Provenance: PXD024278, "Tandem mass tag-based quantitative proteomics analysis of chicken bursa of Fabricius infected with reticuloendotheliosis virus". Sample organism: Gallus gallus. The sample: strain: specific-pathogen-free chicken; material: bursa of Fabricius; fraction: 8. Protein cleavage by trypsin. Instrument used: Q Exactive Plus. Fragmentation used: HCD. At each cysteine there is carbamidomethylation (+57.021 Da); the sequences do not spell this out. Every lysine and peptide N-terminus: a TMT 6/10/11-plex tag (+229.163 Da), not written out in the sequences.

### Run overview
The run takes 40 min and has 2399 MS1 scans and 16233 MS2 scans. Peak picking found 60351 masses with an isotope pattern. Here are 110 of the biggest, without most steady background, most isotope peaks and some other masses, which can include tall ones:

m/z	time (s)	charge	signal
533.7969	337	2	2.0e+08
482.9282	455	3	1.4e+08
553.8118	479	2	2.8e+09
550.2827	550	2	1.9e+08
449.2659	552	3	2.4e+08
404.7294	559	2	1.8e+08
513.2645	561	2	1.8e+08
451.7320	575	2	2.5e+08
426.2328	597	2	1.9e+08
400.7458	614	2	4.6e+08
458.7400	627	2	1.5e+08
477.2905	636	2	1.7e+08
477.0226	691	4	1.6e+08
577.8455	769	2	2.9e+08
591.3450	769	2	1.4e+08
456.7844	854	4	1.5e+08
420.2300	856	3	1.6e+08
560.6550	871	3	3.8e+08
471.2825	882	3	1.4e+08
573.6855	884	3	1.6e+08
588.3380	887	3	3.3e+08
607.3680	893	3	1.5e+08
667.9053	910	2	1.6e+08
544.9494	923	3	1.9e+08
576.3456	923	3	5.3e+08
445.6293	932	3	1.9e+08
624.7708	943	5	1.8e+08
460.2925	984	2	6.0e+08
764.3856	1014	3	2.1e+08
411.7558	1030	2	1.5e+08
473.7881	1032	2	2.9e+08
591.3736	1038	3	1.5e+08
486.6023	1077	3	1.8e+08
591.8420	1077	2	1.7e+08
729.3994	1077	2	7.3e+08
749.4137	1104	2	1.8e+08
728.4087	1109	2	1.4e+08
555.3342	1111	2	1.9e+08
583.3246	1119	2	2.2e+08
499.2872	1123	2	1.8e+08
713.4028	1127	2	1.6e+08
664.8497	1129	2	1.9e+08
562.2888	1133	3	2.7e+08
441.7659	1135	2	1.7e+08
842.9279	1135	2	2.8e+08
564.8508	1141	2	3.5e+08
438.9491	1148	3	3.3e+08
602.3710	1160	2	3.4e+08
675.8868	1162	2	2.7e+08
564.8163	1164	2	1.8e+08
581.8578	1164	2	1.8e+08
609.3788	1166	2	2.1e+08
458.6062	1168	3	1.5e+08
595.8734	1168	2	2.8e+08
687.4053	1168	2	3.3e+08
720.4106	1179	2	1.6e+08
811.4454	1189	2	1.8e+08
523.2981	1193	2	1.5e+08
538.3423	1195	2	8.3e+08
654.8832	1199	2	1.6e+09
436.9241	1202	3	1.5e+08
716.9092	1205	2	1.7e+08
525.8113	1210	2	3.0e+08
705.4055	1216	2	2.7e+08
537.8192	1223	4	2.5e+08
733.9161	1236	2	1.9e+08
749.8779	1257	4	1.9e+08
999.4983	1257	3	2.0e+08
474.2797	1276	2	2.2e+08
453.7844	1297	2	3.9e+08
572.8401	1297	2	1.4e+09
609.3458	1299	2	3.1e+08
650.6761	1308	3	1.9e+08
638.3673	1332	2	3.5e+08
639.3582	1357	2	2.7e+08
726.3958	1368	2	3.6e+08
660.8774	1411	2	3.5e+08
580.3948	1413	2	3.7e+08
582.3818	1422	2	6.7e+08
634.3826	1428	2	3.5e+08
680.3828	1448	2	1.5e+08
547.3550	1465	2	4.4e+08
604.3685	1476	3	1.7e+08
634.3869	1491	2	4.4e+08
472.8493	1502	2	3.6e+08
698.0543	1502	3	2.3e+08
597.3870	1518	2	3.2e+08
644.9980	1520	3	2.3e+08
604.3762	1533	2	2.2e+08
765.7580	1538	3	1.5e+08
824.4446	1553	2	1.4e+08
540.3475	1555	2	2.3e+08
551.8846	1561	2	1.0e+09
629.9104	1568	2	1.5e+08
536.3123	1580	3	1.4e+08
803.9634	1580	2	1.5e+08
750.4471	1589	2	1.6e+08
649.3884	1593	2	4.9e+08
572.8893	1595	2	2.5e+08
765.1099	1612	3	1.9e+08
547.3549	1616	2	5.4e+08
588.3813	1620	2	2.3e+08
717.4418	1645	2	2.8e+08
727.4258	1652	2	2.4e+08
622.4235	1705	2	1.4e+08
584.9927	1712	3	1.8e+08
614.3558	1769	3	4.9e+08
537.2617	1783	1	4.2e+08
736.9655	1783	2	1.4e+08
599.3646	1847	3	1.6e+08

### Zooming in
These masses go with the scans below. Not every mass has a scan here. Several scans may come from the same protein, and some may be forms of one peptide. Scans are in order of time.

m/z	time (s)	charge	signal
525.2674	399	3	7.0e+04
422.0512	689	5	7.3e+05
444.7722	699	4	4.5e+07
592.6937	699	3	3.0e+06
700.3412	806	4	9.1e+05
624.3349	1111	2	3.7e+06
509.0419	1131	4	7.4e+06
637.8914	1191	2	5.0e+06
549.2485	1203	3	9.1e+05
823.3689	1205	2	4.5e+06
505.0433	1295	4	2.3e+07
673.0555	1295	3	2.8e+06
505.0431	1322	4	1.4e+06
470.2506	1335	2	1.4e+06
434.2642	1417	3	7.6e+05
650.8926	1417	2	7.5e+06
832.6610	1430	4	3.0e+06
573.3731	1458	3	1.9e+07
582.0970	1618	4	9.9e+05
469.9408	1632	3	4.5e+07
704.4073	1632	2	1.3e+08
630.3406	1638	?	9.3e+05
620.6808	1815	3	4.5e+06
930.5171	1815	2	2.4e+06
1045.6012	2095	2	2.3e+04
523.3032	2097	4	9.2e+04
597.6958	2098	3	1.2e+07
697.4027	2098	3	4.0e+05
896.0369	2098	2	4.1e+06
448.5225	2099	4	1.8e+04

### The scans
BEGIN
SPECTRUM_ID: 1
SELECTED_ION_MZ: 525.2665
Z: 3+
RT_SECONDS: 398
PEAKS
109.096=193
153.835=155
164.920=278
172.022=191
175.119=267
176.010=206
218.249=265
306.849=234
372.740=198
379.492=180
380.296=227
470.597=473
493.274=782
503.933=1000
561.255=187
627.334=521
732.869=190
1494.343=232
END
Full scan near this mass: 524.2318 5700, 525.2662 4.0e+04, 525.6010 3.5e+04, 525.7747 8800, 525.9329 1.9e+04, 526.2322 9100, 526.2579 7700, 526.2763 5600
Likeliest peptide: no reliable match

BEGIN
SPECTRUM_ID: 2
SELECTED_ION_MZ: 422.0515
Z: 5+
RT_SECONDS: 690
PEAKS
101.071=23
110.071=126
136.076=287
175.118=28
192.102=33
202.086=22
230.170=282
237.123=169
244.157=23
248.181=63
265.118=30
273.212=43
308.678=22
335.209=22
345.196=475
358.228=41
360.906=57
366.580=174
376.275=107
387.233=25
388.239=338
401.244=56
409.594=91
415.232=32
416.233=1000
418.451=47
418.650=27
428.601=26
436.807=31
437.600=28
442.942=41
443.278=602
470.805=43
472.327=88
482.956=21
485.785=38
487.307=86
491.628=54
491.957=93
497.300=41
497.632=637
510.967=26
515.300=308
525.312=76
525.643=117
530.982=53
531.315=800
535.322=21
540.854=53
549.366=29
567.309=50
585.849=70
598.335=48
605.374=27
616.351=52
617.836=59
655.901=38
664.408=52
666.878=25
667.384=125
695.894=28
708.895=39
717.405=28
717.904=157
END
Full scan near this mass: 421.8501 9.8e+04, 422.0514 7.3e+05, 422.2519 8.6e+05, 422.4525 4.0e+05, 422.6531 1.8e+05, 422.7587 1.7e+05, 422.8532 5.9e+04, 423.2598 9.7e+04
Likeliest peptide: DAVTYTEHAKRK (confidence 99%)
Assigned peaks: 110.07 is Imm-H; 136.08 is Imm-Y; 230.17 is whole tag; 237.12 is TY-CO internal; 265.12 is TY internal; 345.20 is b1; 366.58 is y5+++; 376.28 is y1; 388.24 is a2; 409.59 is y6+++; 416.23 is b2; 418.45 is prec-H2O^5; 418.65 is prec-H2O^5 13C; 436.81 is y3-NH3++; 443.28 is y7+++; 472.33 is y4-NH3++; 487.31 is a3; 497.63 is y8+++; 515.30 is b3; 531.32 is y9+++; 540.85 is y5-NH3++; 549.37 is y5++; 598.34 is b4-H2O; 605.37 is y6-NH3++; 616.35 is b4; 655.90 is y7-NH3++; 664.41 is y7++

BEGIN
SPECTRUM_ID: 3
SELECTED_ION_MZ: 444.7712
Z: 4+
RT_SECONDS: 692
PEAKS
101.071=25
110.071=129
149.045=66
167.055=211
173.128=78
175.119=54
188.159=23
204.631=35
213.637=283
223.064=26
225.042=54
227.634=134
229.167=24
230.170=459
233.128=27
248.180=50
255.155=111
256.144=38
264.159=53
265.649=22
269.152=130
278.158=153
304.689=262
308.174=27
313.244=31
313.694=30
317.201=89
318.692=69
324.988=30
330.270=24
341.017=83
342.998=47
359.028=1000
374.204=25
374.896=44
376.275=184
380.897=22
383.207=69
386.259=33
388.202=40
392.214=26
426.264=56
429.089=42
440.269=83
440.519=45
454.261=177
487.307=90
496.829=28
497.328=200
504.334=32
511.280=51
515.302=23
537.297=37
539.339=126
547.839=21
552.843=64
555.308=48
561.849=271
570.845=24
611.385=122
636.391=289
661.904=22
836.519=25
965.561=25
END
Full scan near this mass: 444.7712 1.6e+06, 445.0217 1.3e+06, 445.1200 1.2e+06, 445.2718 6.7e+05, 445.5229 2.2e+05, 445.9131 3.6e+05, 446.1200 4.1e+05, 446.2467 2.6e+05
Likeliest peptide: THSVEKPYK (confidence 99%)
Assigned peaks: 110.07 is Imm-H; 230.17 is whole tag; 269.15 is b3-H2O++; 278.16 is b3++; 376.28 is y1; 380.90 is b6+++; 383.21 is b5-H2O++; 392.21 is b5++; 440.27 is prec-H2O++++; 440.52 is prec-H2O++++ 13C; 497.33 is y4++; 537.30 is b3-H2O; 539.34 is y2; 552.84 is y5-H2O++; 555.31 is b3; 561.85 is y5++; 570.85 is b6++; 611.39 is y6++; 636.39 is y3

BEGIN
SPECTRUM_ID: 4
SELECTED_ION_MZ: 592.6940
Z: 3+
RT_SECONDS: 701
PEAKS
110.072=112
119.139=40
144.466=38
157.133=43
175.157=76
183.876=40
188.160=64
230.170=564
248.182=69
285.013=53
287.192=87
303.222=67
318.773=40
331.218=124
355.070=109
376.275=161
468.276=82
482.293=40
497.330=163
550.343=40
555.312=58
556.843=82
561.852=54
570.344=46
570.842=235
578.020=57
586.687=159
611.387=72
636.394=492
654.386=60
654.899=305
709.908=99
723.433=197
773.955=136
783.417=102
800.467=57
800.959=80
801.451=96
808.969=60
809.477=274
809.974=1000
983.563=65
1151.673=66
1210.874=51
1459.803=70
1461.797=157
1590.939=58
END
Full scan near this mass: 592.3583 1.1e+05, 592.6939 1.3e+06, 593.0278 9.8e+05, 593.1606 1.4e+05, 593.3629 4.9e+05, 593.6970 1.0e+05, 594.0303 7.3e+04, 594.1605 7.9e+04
The same neutral mass as scan 3, at another charge and at about the same time. Shared peaks include scan 3's b3, b6++, y1, y3, y4++, y5++ and y6++.
Likeliest peptide: THSVEKPYK (confidence 99%)
Assigned peaks: 110.07 is Imm-H; 230.17 is whole tag; 303.22 is a1; 331.22 is b1; 376.28 is y1; 468.28 is b2; 497.33 is y4++; 555.31 is b3; 561.85 is y5++; 570.84 is b6++; 586.69 is prec-H2O+++; 611.39 is y6++; 636.39 is y3; 654.39 is b4; 654.90 is y7++; 723.43 is y8++; 783.42 is b5

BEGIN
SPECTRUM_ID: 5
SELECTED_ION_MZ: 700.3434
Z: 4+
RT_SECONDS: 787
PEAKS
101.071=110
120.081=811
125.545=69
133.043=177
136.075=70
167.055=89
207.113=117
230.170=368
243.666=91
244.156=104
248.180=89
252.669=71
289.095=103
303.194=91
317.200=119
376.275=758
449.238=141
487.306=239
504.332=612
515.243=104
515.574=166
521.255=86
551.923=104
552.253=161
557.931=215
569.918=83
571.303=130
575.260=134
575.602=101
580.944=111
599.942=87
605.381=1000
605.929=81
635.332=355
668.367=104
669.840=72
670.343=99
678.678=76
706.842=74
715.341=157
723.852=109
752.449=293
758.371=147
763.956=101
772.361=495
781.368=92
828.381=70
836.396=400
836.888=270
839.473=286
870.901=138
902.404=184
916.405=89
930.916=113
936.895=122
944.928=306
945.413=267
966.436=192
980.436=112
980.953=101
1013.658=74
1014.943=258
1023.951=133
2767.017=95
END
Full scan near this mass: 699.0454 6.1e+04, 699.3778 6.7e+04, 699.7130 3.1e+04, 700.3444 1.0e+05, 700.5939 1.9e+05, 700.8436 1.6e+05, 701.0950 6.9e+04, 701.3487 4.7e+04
Likeliest peptide: SHTGERPFQCNQCGASFTQK (confidence 99%)
Assigned peaks: 101.07 is Imm-Q; 120.08 is Imm-F; 133.04 is Imm-C(cam); 230.17 is whole tag; 244.16 is y2-NH3++; 252.67 is y2++; 289.10 is QC internal; 303.19 is y3++; 317.20 is b1; 376.28 is y1; 449.24 is b6++; 487.31 is y2-NH3; 504.33 is y2; 515.24 is b11+++; 515.57 is b11+++ 13C; 557.93 is b12+++; 571.30 is b8++; 605.38 is y3; 635.33 is b9++; 715.34 is b10++; 752.45 is y4; 772.36 is b11++; 836.40 is b12++; 839.47 is y5; 916.41 is b13++; 944.93 is b14++; 980.44 is b15++; 1014.94 is b16-H2O++; 1023.95 is b16++

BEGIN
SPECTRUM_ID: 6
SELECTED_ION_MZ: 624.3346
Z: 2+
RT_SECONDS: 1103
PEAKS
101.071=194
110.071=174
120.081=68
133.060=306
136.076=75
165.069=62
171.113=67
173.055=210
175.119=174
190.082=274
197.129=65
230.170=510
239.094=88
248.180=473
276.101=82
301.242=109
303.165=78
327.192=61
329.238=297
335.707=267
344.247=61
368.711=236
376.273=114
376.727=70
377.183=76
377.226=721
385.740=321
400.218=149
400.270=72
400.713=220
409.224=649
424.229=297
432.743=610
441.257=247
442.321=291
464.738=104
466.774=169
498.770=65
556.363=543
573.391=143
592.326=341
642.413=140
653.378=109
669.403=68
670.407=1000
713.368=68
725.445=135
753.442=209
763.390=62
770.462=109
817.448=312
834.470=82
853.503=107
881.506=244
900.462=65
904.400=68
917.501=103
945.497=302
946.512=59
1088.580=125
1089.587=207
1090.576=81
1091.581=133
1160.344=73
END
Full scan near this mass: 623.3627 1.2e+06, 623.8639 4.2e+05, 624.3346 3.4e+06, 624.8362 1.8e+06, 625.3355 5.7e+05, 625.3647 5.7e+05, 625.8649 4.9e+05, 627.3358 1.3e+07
Likeliest peptide: VLNNM(ox)QIGN (confidence 99%)
Assigned peaks: 101.07 is Imm-Q; 133.06 is y1; 173.06 is y2-NH3; 190.08 is y2; 230.17 is whole tag; 301.24 is a1; 303.17 is y3; 329.24 is b1; 442.32 is b2; 556.36 is b3; 642.41 is a4; 653.38 is b4-NH3; 670.41 is b4; 753.44 is b5-CH4SO; 817.45 is b5; 881.51 is b6-CH4SO; 917.50 is a6; 945.50 is b6

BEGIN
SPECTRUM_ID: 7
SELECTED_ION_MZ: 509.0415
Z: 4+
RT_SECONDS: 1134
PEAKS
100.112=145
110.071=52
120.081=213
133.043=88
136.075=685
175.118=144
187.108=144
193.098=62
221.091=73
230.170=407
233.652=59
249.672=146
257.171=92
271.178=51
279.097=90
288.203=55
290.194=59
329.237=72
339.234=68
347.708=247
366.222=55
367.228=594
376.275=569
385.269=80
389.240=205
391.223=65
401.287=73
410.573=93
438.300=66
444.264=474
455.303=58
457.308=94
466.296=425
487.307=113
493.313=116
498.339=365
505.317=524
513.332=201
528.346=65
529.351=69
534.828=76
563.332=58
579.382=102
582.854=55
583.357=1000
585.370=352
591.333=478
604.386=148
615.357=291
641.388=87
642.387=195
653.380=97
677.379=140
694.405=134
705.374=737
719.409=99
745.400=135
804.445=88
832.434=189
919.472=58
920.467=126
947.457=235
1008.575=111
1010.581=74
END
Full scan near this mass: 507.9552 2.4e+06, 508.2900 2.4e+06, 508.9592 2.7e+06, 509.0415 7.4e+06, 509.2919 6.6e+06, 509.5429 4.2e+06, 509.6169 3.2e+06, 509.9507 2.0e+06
Likeliest peptide: VDFNVPM(ox)KDHK (confidence 99%)
Assigned peaks: 110.07 is Imm-H; 120.08 is Imm-F; 230.17 is whole tag; 257.17 is y2++; 329.24 is b1; 376.28 is y1; 410.57 is y6+++; 444.26 is b2; 493.31 is y4++; 513.33 is y2; 563.33 is a3; 583.36 is y6-CH4SO++; 591.33 is b3; 615.36 is y6++; 677.38 is a4; 705.37 is b4; 804.45 is b5

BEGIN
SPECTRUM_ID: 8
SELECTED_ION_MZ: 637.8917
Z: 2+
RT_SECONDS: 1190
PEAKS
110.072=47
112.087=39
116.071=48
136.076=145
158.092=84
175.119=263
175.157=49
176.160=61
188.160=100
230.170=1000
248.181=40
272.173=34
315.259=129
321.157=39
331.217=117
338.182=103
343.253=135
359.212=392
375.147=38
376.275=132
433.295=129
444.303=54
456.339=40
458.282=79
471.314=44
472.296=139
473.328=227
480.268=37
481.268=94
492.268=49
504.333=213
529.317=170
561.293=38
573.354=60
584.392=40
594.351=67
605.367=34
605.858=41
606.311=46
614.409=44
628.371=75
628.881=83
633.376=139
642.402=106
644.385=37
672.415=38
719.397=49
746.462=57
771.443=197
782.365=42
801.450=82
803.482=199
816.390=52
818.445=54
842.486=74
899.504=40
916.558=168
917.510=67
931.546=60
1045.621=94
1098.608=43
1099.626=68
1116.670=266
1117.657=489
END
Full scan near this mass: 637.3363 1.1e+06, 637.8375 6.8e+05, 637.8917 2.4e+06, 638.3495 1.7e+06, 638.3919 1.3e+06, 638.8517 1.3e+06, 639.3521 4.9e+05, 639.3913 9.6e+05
Likeliest peptide: ELGLEAGK (confidence 99%)
Assigned peaks: 230.17 is whole tag; 331.22 is a1; 359.21 is b1; 376.28 is y1; 433.30 is y2; 444.30 is a2; 472.30 is b2; 504.33 is y3; 529.32 is b3; 614.41 is a4; 628.88 is prec-H2O++; 633.38 is y4; 642.40 is b4; 746.46 is y5; 771.44 is b5; 803.48 is y6; 842.49 is b6; 899.50 is b7; 916.56 is y7

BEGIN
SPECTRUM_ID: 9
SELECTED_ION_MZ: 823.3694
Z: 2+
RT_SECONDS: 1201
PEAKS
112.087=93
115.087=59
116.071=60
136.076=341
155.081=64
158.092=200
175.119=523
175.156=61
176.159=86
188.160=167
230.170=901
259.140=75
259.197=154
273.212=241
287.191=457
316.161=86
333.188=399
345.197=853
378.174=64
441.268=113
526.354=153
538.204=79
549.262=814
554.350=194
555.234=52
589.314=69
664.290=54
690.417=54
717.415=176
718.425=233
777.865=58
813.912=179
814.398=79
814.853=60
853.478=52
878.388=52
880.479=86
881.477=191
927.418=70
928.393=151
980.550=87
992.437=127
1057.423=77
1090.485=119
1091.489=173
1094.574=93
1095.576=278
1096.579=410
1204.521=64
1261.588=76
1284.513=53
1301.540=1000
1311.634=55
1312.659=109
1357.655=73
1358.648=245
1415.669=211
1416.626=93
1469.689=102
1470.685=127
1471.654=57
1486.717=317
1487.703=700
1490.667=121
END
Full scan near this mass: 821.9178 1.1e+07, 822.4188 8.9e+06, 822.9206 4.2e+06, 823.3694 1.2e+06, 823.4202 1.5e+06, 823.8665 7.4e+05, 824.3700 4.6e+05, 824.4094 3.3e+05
Likeliest peptide: DPFECNVCGYR (confidence 99%)
Assigned peaks: 112.09 is Imm-R-NH3; 136.08 is Imm-Y; 158.09 is y1-NH3; 175.12 is y1; 230.17 is whole tag; 345.20 is b1; 378.17 is y3-NH3; 538.20 is y4-NH3; 555.23 is y4; 589.31 is b3; 814.85 is prec-NH3++; 878.39 is b5; 928.39 is y7; 992.44 is b6; 1057.42 is y8; 1091.49 is b7; 1284.51 is y10-NH3; 1301.54 is y10
Likely also present: GPGLYYVDSEGTR (2+, m/z 821.92): 333.19 is y3; 441.27 is b3; 549.26 is y5; 554.35 is b4; 664.29 is y6; 717.42 is b5; 880.48 is b6; 1094.57 is b8

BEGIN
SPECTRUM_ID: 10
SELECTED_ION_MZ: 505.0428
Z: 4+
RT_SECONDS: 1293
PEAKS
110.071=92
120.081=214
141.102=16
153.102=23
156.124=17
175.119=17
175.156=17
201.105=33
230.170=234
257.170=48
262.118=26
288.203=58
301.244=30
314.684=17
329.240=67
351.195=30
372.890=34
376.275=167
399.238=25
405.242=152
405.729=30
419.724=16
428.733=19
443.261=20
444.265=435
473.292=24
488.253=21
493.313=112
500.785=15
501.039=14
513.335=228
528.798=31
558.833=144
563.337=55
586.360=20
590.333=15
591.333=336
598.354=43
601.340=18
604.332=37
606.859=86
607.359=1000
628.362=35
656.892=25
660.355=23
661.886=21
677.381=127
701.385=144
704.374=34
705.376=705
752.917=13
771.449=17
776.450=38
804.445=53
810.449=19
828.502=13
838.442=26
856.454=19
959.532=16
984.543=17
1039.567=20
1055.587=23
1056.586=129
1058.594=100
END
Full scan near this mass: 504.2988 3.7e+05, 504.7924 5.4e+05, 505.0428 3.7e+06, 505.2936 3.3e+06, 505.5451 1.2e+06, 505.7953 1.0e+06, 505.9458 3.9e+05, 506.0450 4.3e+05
Against scan 7, this peptide measures about 15.99 Da lighter. The peaks in common include that scan's b2, b3, b4, b5, y1, y2, y2++ and y4++. Shifted by that mass, divided by the ion's charge: scan 7's y6++ to 607.36, y6+++ to 405.24.
Likeliest peptide: VDFNVPMKDHK (confidence 99%)
Assigned peaks: 110.07 is Imm-H; 120.08 is Imm-F; 230.17 is whole tag; 257.17 is y2++; 262.12 is FN internal; 301.24 is a1; 314.68 is y3++; 329.24 is b1; 372.89 is y5+++; 376.28 is y1; 405.24 is y6+++; 444.27 is b2; 473.29 is KD internal; 493.31 is y4++; 500.79 is prec-NH3++++; 501.04 is prec-NH3++++ 13C; 513.34 is y2; 558.83 is y5++; 563.34 is a3; 586.36 is PMK internal; 591.33 is b3; 598.35 is y6-H2O++; 604.33 is MKD internal; 607.36 is y6++; 628.36 is y3; 656.89 is y7++; 677.38 is a4; 701.39 is PMKD internal; 705.38 is b4; 752.92 is b9++; 776.45 is a5; 804.45 is b5; 838.44 is PMKDH internal

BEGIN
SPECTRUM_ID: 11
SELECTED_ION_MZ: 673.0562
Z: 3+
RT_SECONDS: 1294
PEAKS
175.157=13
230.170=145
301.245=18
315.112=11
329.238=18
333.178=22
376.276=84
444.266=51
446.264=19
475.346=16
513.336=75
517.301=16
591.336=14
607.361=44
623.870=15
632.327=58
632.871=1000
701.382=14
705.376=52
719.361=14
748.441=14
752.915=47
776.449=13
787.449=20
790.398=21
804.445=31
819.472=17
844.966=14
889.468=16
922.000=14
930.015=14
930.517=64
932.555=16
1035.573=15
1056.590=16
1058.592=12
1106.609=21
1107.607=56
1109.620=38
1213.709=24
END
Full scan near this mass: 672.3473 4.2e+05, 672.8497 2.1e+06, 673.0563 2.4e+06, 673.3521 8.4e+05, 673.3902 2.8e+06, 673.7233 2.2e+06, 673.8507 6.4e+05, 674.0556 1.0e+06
Same neutral mass as scan 10, in a different charge state and at about the same time. The peaks in common include that scan's b2, b3, b4, b5, b9++, y1, y2 and y6++.
Likeliest peptide: VDFNVPMKDHK (confidence 99%)
Assigned peaks: 230.17 is whole tag; 301.25 is a1; 329.24 is b1; 376.28 is y1; 444.27 is b2; 513.34 is y2; 591.34 is b3; 607.36 is y6++; 701.38 is PMKD internal; 705.38 is b4; 752.92 is b9++; 776.45 is a5; 787.45 is y9++; 804.45 is b5; 844.97 is y10++; 1213.71 is y6

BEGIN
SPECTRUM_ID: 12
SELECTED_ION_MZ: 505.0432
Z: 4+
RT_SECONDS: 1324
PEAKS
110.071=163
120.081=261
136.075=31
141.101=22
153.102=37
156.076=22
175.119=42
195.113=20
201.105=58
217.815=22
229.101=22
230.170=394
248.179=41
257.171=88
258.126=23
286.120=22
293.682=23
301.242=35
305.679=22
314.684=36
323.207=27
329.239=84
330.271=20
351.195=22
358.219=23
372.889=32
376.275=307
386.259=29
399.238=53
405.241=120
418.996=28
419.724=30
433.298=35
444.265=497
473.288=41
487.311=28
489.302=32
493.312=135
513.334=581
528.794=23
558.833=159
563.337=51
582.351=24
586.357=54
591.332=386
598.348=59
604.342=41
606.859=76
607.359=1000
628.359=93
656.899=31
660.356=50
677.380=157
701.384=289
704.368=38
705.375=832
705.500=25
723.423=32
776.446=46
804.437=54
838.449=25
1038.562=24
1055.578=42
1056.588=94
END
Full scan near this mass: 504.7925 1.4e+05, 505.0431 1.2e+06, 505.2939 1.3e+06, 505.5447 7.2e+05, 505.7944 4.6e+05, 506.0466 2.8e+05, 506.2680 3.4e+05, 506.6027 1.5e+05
Same precursor as scan 10. Shared peaks include that scan's y3, y3++, y4++, y5++, y5+++, y6++, y6+++ and y7++.
Likeliest peptide: VDFNVPMKDHK (confidence 99%)
Assigned peaks: 110.07 is Imm-H; 120.08 is Imm-F; 201.11 is PM-CO internal; 229.10 is PM internal; 230.17 is whole tag; 257.17 is y2++; 301.24 is a1; 305.68 is y3-H2O++; 314.68 is y3++; 329.24 is b1; 372.89 is y5+++; 376.28 is y1; 405.24 is y6+++; 444.27 is b2; 473.29 is KD internal; 489.30 is MK internal; 493.31 is y4++; 513.33 is y2; 558.83 is y5++; 563.34 is a3; 586.36 is PMK internal; 591.33 is b3; 598.35 is y6-H2O++; 607.36 is y6++; 628.36 is y3; 656.90 is y7++; 677.38 is a4; 701.38 is PMKD internal; 705.38 is b4; 776.45 is a5; 804.44 is b5

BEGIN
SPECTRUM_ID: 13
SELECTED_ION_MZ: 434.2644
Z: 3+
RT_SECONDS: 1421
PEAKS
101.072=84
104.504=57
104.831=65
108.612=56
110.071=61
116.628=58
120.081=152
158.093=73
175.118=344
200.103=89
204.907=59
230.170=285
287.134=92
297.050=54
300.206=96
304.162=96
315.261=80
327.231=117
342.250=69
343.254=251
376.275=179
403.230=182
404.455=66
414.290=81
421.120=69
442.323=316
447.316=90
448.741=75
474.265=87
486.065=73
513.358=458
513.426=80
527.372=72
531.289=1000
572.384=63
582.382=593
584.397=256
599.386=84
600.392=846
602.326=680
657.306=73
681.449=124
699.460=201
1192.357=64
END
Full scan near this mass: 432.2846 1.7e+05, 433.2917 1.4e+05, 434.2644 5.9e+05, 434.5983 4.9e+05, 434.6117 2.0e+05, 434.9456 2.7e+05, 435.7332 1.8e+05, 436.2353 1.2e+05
Likeliest peptide: LVASVAGAVER (confidence 99%)
Assigned peaks: 158.09 is y1-NH3; 175.12 is y1; 200.10 is AGA internal; 230.17 is whole tag; 287.13 is y2-NH3; 304.16 is y2; 315.26 is a1; 343.25 is b1; 403.23 is y3; 442.32 is b2; 474.27 is y4; 513.36 is b3; 531.29 is y5; 582.38 is b4-H2O; 600.39 is b4; 602.33 is y6; 681.45 is b5-H2O; 699.46 is b5

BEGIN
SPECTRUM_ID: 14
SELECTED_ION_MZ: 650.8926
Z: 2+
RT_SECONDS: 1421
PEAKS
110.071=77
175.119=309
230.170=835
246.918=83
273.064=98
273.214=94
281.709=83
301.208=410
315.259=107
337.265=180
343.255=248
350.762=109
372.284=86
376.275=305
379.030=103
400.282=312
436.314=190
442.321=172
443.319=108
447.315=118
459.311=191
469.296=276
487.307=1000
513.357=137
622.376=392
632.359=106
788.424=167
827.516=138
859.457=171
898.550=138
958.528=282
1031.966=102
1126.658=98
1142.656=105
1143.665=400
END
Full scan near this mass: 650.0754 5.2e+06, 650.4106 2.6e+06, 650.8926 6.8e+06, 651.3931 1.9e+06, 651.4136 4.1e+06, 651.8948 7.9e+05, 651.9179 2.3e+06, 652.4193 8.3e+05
Same neutral mass as scan 13, at another charge and at about the same time. The peaks in common include that scan's b1, b2, b3 and y1.
Likeliest peptide: LVASVAGAVER (confidence 99%)
Assigned peaks: 175.12 is y1; 230.17 is whole tag; 315.26 is a1; 343.26 is b1; 442.32 is b2; 513.36 is b3; 788.42 is y8; 827.52 is b7; 859.46 is y9; 898.55 is b8; 958.53 is y10; 1126.66 is b10

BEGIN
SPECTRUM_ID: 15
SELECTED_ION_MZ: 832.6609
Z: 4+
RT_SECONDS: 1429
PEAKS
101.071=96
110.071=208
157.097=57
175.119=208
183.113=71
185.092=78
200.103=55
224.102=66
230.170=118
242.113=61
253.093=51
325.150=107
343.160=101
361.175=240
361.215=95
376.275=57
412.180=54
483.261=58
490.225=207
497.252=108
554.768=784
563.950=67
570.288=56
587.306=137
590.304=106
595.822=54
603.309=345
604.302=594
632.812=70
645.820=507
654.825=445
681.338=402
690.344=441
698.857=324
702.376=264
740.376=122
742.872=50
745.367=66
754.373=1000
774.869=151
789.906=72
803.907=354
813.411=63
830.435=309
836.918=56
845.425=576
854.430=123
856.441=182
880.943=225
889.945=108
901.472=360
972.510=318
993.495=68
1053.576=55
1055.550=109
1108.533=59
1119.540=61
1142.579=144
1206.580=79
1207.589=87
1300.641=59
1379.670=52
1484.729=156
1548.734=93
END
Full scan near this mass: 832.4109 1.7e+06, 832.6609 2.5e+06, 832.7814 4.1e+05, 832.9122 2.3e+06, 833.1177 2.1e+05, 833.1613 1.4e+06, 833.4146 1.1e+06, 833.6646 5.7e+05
Likeliest peptide: not identified

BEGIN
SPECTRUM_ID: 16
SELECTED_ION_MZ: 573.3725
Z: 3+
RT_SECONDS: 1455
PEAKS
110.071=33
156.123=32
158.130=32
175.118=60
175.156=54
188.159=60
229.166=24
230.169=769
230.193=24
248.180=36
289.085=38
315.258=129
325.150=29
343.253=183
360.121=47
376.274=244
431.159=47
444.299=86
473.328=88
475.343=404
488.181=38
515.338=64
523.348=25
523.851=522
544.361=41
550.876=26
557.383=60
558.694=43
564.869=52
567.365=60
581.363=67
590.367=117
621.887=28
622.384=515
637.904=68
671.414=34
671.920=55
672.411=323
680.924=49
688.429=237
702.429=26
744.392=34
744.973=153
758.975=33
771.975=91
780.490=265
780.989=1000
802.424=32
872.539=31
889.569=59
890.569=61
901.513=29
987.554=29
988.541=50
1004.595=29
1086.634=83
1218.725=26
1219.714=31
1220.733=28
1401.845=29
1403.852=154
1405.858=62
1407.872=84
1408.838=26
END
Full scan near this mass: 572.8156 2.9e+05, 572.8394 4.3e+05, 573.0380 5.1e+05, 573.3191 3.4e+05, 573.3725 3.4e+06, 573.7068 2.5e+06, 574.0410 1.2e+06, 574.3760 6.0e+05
Likeliest peptide: LTLDKVDVK (confidence 99%)
Assigned peaks: 230.17 is whole tag; 315.26 is a1; 343.25 is b1; 376.27 is y1; 444.30 is b2; 475.34 is y2; 515.34 is b5++; 523.85 is y5++; 557.38 is b3; 564.87 is b6++; 567.37 is prec-H2O+++; 581.36 is y6++; 590.37 is y3; 622.38 is b7++; 637.90 is y7++; 671.92 is b8++; 672.41 is b4; 688.43 is y8++

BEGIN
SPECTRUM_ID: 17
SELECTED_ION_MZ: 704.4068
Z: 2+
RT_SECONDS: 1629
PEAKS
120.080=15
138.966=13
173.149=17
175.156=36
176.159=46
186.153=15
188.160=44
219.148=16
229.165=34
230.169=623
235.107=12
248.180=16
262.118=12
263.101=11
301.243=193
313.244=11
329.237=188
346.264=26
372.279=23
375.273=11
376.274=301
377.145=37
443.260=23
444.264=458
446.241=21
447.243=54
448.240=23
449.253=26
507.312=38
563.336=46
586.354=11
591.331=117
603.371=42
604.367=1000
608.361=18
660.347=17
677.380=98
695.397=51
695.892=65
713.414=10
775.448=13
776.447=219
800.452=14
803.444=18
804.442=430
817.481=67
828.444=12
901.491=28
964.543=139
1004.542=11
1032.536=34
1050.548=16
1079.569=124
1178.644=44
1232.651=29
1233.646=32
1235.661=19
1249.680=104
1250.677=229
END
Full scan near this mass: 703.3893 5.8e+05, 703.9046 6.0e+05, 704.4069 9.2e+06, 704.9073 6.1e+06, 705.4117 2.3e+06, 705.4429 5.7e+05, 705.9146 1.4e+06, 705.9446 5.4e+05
Against scan 10, this peptide measures about 609.34 Da lighter. The peaks in common include scan 10's b1, b2, b3, b5 and y1.
Likeliest peptide: VDFNVPMK (confidence 99%)
Assigned peaks: 120.08 is Imm-F; 230.17 is whole tag; 235.11 is DF-CO internal; 262.12 is FN internal; 263.10 is DF internal; 301.24 is a1; 329.24 is b1; 376.27 is y1; 377.15 is DFN internal; 444.26 is b2; 507.31 is y2; 563.34 is a3; 586.35 is y3-H2O; 591.33 is b3; 604.37 is y3; 695.40 is prec-H2O++; 695.89 is prec-NH3++; 776.45 is a5; 800.45 is y5-NH3; 804.44 is b5; 817.48 is y5; 901.49 is b6; 964.54 is y6; 1004.54 is a7; 1032.54 is b7; 1079.57 is y7

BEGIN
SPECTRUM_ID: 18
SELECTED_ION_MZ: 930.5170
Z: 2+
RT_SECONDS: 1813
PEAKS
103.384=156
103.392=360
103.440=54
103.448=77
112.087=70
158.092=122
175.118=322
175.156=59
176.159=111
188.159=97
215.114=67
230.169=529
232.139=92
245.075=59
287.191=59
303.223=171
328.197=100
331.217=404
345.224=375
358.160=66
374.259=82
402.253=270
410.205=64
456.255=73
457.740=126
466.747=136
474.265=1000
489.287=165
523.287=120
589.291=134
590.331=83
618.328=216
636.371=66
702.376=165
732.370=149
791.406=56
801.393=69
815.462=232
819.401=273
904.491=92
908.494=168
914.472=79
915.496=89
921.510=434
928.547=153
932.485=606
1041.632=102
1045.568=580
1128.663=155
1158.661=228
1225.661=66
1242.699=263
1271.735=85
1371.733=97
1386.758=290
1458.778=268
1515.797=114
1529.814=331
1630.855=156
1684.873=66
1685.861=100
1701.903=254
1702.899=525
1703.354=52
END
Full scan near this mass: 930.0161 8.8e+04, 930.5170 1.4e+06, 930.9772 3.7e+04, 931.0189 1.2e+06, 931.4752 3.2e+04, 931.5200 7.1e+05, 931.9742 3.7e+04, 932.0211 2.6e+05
Likeliest peptide: TASENSLIIIDELGR (confidence 99%)
Assigned peaks: 112.09 is Imm-R-NH3; 158.09 is y1-NH3; 175.12 is y1; 215.11 is y2-NH3; 230.17 is whole tag; 232.14 is y2; 245.08 is DE internal; 303.22 is a1; 328.20 is y3-NH3; 331.22 is b1; 345.22 is y3; 358.16 is IDE internal; 374.26 is a2; 402.25 is b2; 456.26 is y4-H2O; 474.27 is y4; 489.29 is b3; 589.29 is y5; 590.33 is a4; 618.33 is b4; 702.38 is y6; 732.37 is b5; 791.41 is a6; 801.39 is b6-H2O; 815.46 is y7; 819.40 is b6; 904.49 is a7; 914.47 is b7-H2O; 921.51 is prec-H2O++; 928.55 is y8; 932.49 is b7; 1041.63 is y9; 1045.57 is b8; 1128.66 is y10; 1158.66 is b9; 1225.66 is y11-NH3; 1242.70 is y11; 1271.74 is b10; 1371.73 is y12; 1386.76 is b11; 1458.78 is y13; 1515.80 is b12; 1529.81 is y14

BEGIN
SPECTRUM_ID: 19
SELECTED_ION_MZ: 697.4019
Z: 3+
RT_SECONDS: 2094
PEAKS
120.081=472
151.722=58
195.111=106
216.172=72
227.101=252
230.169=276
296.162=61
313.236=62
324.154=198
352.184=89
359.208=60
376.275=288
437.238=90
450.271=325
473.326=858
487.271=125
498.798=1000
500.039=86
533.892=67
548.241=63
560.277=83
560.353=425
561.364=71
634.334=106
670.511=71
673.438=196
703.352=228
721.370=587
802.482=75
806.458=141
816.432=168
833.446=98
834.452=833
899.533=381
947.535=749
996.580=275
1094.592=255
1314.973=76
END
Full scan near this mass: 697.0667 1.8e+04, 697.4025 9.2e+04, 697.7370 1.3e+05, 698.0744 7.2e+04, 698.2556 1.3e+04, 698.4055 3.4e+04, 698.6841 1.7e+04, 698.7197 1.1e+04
Likeliest peptide: EQFSILFPPELSPK (confidence 99%)
Assigned peaks: 120.08 is Imm-F; 195.11 is PP internal; 227.10 is PE internal; 230.17 is whole tag; 324.15 is PPE internal; 359.21 is b1; 376.28 is y1; 437.24 is PPEL internal; 450.27 is y6++; 473.33 is y2; 487.27 is b2; 498.80 is y7++; 560.35 is y3; 634.33 is b3; 673.44 is y4; 703.35 is b4-H2O; 721.37 is b4; 802.48 is y5; 806.46 is a5; 816.43 is b5-H2O; 834.45 is b5; 899.53 is y6; 947.54 is b6; 996.58 is y7; 1094.59 is b7

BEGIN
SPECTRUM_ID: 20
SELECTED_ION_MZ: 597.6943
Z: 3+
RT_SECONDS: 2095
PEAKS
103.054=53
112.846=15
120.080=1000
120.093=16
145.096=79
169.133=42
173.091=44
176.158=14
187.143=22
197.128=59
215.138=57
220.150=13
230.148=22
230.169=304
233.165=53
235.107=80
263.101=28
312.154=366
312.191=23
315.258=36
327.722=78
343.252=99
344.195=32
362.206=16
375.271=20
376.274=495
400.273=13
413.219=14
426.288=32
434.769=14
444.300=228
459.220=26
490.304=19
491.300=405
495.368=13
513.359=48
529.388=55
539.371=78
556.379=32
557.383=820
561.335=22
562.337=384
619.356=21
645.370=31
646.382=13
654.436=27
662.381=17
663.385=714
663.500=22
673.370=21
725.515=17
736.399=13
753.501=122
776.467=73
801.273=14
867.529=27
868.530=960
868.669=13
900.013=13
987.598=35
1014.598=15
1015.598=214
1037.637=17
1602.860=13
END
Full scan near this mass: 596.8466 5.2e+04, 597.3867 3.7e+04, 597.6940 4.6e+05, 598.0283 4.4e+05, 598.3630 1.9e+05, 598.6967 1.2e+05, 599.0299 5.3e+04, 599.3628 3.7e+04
Likeliest peptide: ITLPVDFITADK (confidence 99%)
Assigned peaks: 120.08 is Imm-F; 145.10 is TA-CO internal; 169.13 is PV-CO internal; 173.09 is TA internal; 187.14 is TL-CO internal; 197.13 is PV internal; 215.14 is TL internal; 230.17 is whole tag; 235.11 is DF-CO internal; 263.10 is DF internal; 312.15 is PVD internal; 312.19 is TLP internal; 315.26 is a1; 343.25 is b1; 344.20 is FIT-H2O internal; 362.21 is FIT internal; 376.27 is y1; 426.29 is b2-H2O; 444.30 is b2; 459.22 is PVDF internal; 491.30 is y2; 529.39 is a3; 539.37 is b3-H2O; 557.38 is b3; 562.34 is y3; 645.37 is y4-H2O; 654.44 is b4; 663.39 is y4; 753.50 is b5; 776.47 is y5; 868.53 is b6; 987.60 is a7; 1015.60 is b7

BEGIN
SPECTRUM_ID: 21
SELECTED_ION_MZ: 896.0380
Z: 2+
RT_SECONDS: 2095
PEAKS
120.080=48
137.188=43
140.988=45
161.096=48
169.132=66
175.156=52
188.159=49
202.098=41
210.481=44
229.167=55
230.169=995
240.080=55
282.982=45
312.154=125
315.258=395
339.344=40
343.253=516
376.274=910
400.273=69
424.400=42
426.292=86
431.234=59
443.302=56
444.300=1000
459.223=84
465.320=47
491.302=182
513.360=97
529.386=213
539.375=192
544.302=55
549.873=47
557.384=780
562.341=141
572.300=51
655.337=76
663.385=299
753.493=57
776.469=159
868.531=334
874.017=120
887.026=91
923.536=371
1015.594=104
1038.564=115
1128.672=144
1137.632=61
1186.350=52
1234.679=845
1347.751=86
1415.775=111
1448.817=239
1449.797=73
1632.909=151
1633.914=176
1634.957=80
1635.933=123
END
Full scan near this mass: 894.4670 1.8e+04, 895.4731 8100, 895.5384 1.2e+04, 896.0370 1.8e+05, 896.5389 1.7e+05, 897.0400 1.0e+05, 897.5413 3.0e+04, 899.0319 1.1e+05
Same neutral mass as scan 20, in a different charge state and at about the same time. Shared peaks include scan 20's b3, b6, b7, y1, y2, y3, y4 and y5.
Likeliest peptide: ITLPVDFITADK (confidence 99%)
Assigned peaks: 120.08 is Imm-F; 230.17 is whole tag; 312.15 is PVD internal; 315.26 is a1; 343.25 is b1; 376.27 is y1; 426.29 is b2-H2O; 444.30 is b2; 459.22 is PVDF internal; 491.30 is y2; 529.39 is a3; 539.38 is b3-H2O; 557.38 is b3; 562.34 is y3; 663.39 is y4; 776.47 is y5; 868.53 is b6; 887.03 is prec-H2O++; 923.54 is y6; 1015.59 is b7; 1038.56 is y7; 1128.67 is b8; 1137.63 is y8; 1234.68 is y9; 1448.82 is y11

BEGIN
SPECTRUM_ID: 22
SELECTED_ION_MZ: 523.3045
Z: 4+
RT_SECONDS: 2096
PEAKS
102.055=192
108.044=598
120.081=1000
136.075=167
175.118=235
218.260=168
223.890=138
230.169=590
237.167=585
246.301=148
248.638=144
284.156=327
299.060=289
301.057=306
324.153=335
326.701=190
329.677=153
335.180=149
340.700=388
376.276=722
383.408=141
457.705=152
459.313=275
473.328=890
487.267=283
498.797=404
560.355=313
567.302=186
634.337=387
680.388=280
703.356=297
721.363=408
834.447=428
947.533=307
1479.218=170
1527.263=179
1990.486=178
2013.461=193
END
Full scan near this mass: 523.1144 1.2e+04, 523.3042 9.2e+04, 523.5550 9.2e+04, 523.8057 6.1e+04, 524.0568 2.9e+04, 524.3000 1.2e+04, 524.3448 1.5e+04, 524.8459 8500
Same neutral mass as scan 19, at another charge and at about the same time. Shared peaks include scan 19's b3, b4, b5, b6, y1, y2, y3 and y7++.
Likeliest peptide: EQFSILFPPELSPK (confidence 99%)
Assigned peaks: 102.06 is Imm-E; 120.08 is Imm-F; 230.17 is whole tag; 237.17 is y2++; 324.15 is PPE internal; 376.28 is y1; 473.33 is y2; 487.27 is b2; 498.80 is y7++; 560.36 is y3; 634.34 is b3; 703.36 is b4-H2O; 721.36 is b4; 834.45 is b5; 947.53 is b6

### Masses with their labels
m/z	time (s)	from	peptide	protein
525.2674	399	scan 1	unlabelled	-
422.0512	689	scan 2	DAVTYTEHAKRK	H4-I (or a close relative)
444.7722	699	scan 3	THSVEKPYK	IKZF3
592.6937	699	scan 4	THSVEKPYK	IKZF3
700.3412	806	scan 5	SHTGERPFQCNQCGASFTQK	IKZF3
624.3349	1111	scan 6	VLNNM(ox)QIGN	PGK
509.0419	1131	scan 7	VDFNVPM(ox)KDHK	PGK
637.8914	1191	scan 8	ELGLEAGK	MSH2
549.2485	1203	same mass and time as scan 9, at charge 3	DPFECNVCGYR	IKZF3
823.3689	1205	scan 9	DPFECNVCGYR	IKZF3
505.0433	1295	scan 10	VDFNVPMKDHK	PGK
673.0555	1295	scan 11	VDFNVPMKDHK	PGK
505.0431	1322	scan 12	VDFNVPMKDHK	PGK
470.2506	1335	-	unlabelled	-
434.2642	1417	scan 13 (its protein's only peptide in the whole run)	LVASVAGAVER	EXOSC2 (rests on one peptide)
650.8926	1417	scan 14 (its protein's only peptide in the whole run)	LVASVAGAVER	EXOSC2 (rests on one peptide)
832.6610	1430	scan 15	unlabelled	-
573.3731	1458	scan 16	LTLDKVDVK	PGK
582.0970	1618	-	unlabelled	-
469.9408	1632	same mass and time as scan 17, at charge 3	VDFNVPMK	PGK
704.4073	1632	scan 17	VDFNVPMK	PGK
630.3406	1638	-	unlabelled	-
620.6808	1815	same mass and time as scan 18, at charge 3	TASENSLIIIDELGR	MSH2
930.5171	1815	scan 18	TASENSLIIIDELGR	MSH2
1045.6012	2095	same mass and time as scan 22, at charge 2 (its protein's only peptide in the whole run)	EQFSILFPPELSPK	IREB2 (rests on one peptide)
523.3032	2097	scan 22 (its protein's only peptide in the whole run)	EQFSILFPPELSPK	IREB2 (rests on one peptide)
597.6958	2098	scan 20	ITLPVDFITADK	PGK
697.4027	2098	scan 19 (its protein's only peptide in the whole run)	EQFSILFPPELSPK	IREB2 (rests on one peptide)
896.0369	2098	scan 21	ITLPVDFITADK	PGK
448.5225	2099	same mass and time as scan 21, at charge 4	ITLPVDFITADK	PGK

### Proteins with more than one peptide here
- Scans 3, 4, 5 and 9: 3 peptides of IKAROS family zinc finger 3 (IKZF3, A0A8V1A5V2). These scans cover residues 199-218, 255-263 and 528-538 of its 559 residues.
- Scans 6, 7, 10, 11, 12, 16, 17, 20 and 21: 5 peptides of Phosphoglycerate kinase (PGK, P51903). These scans cover residues 7-15, 23-33, 247-255 and 280-291 of its 417 residues.
- Scans 8 and 18: 2 peptides of DNA mismatch repair protein (MSH2, A0A8V0Z2L4). These scans cover residues 497-504 and 733-747 of its 928 residues.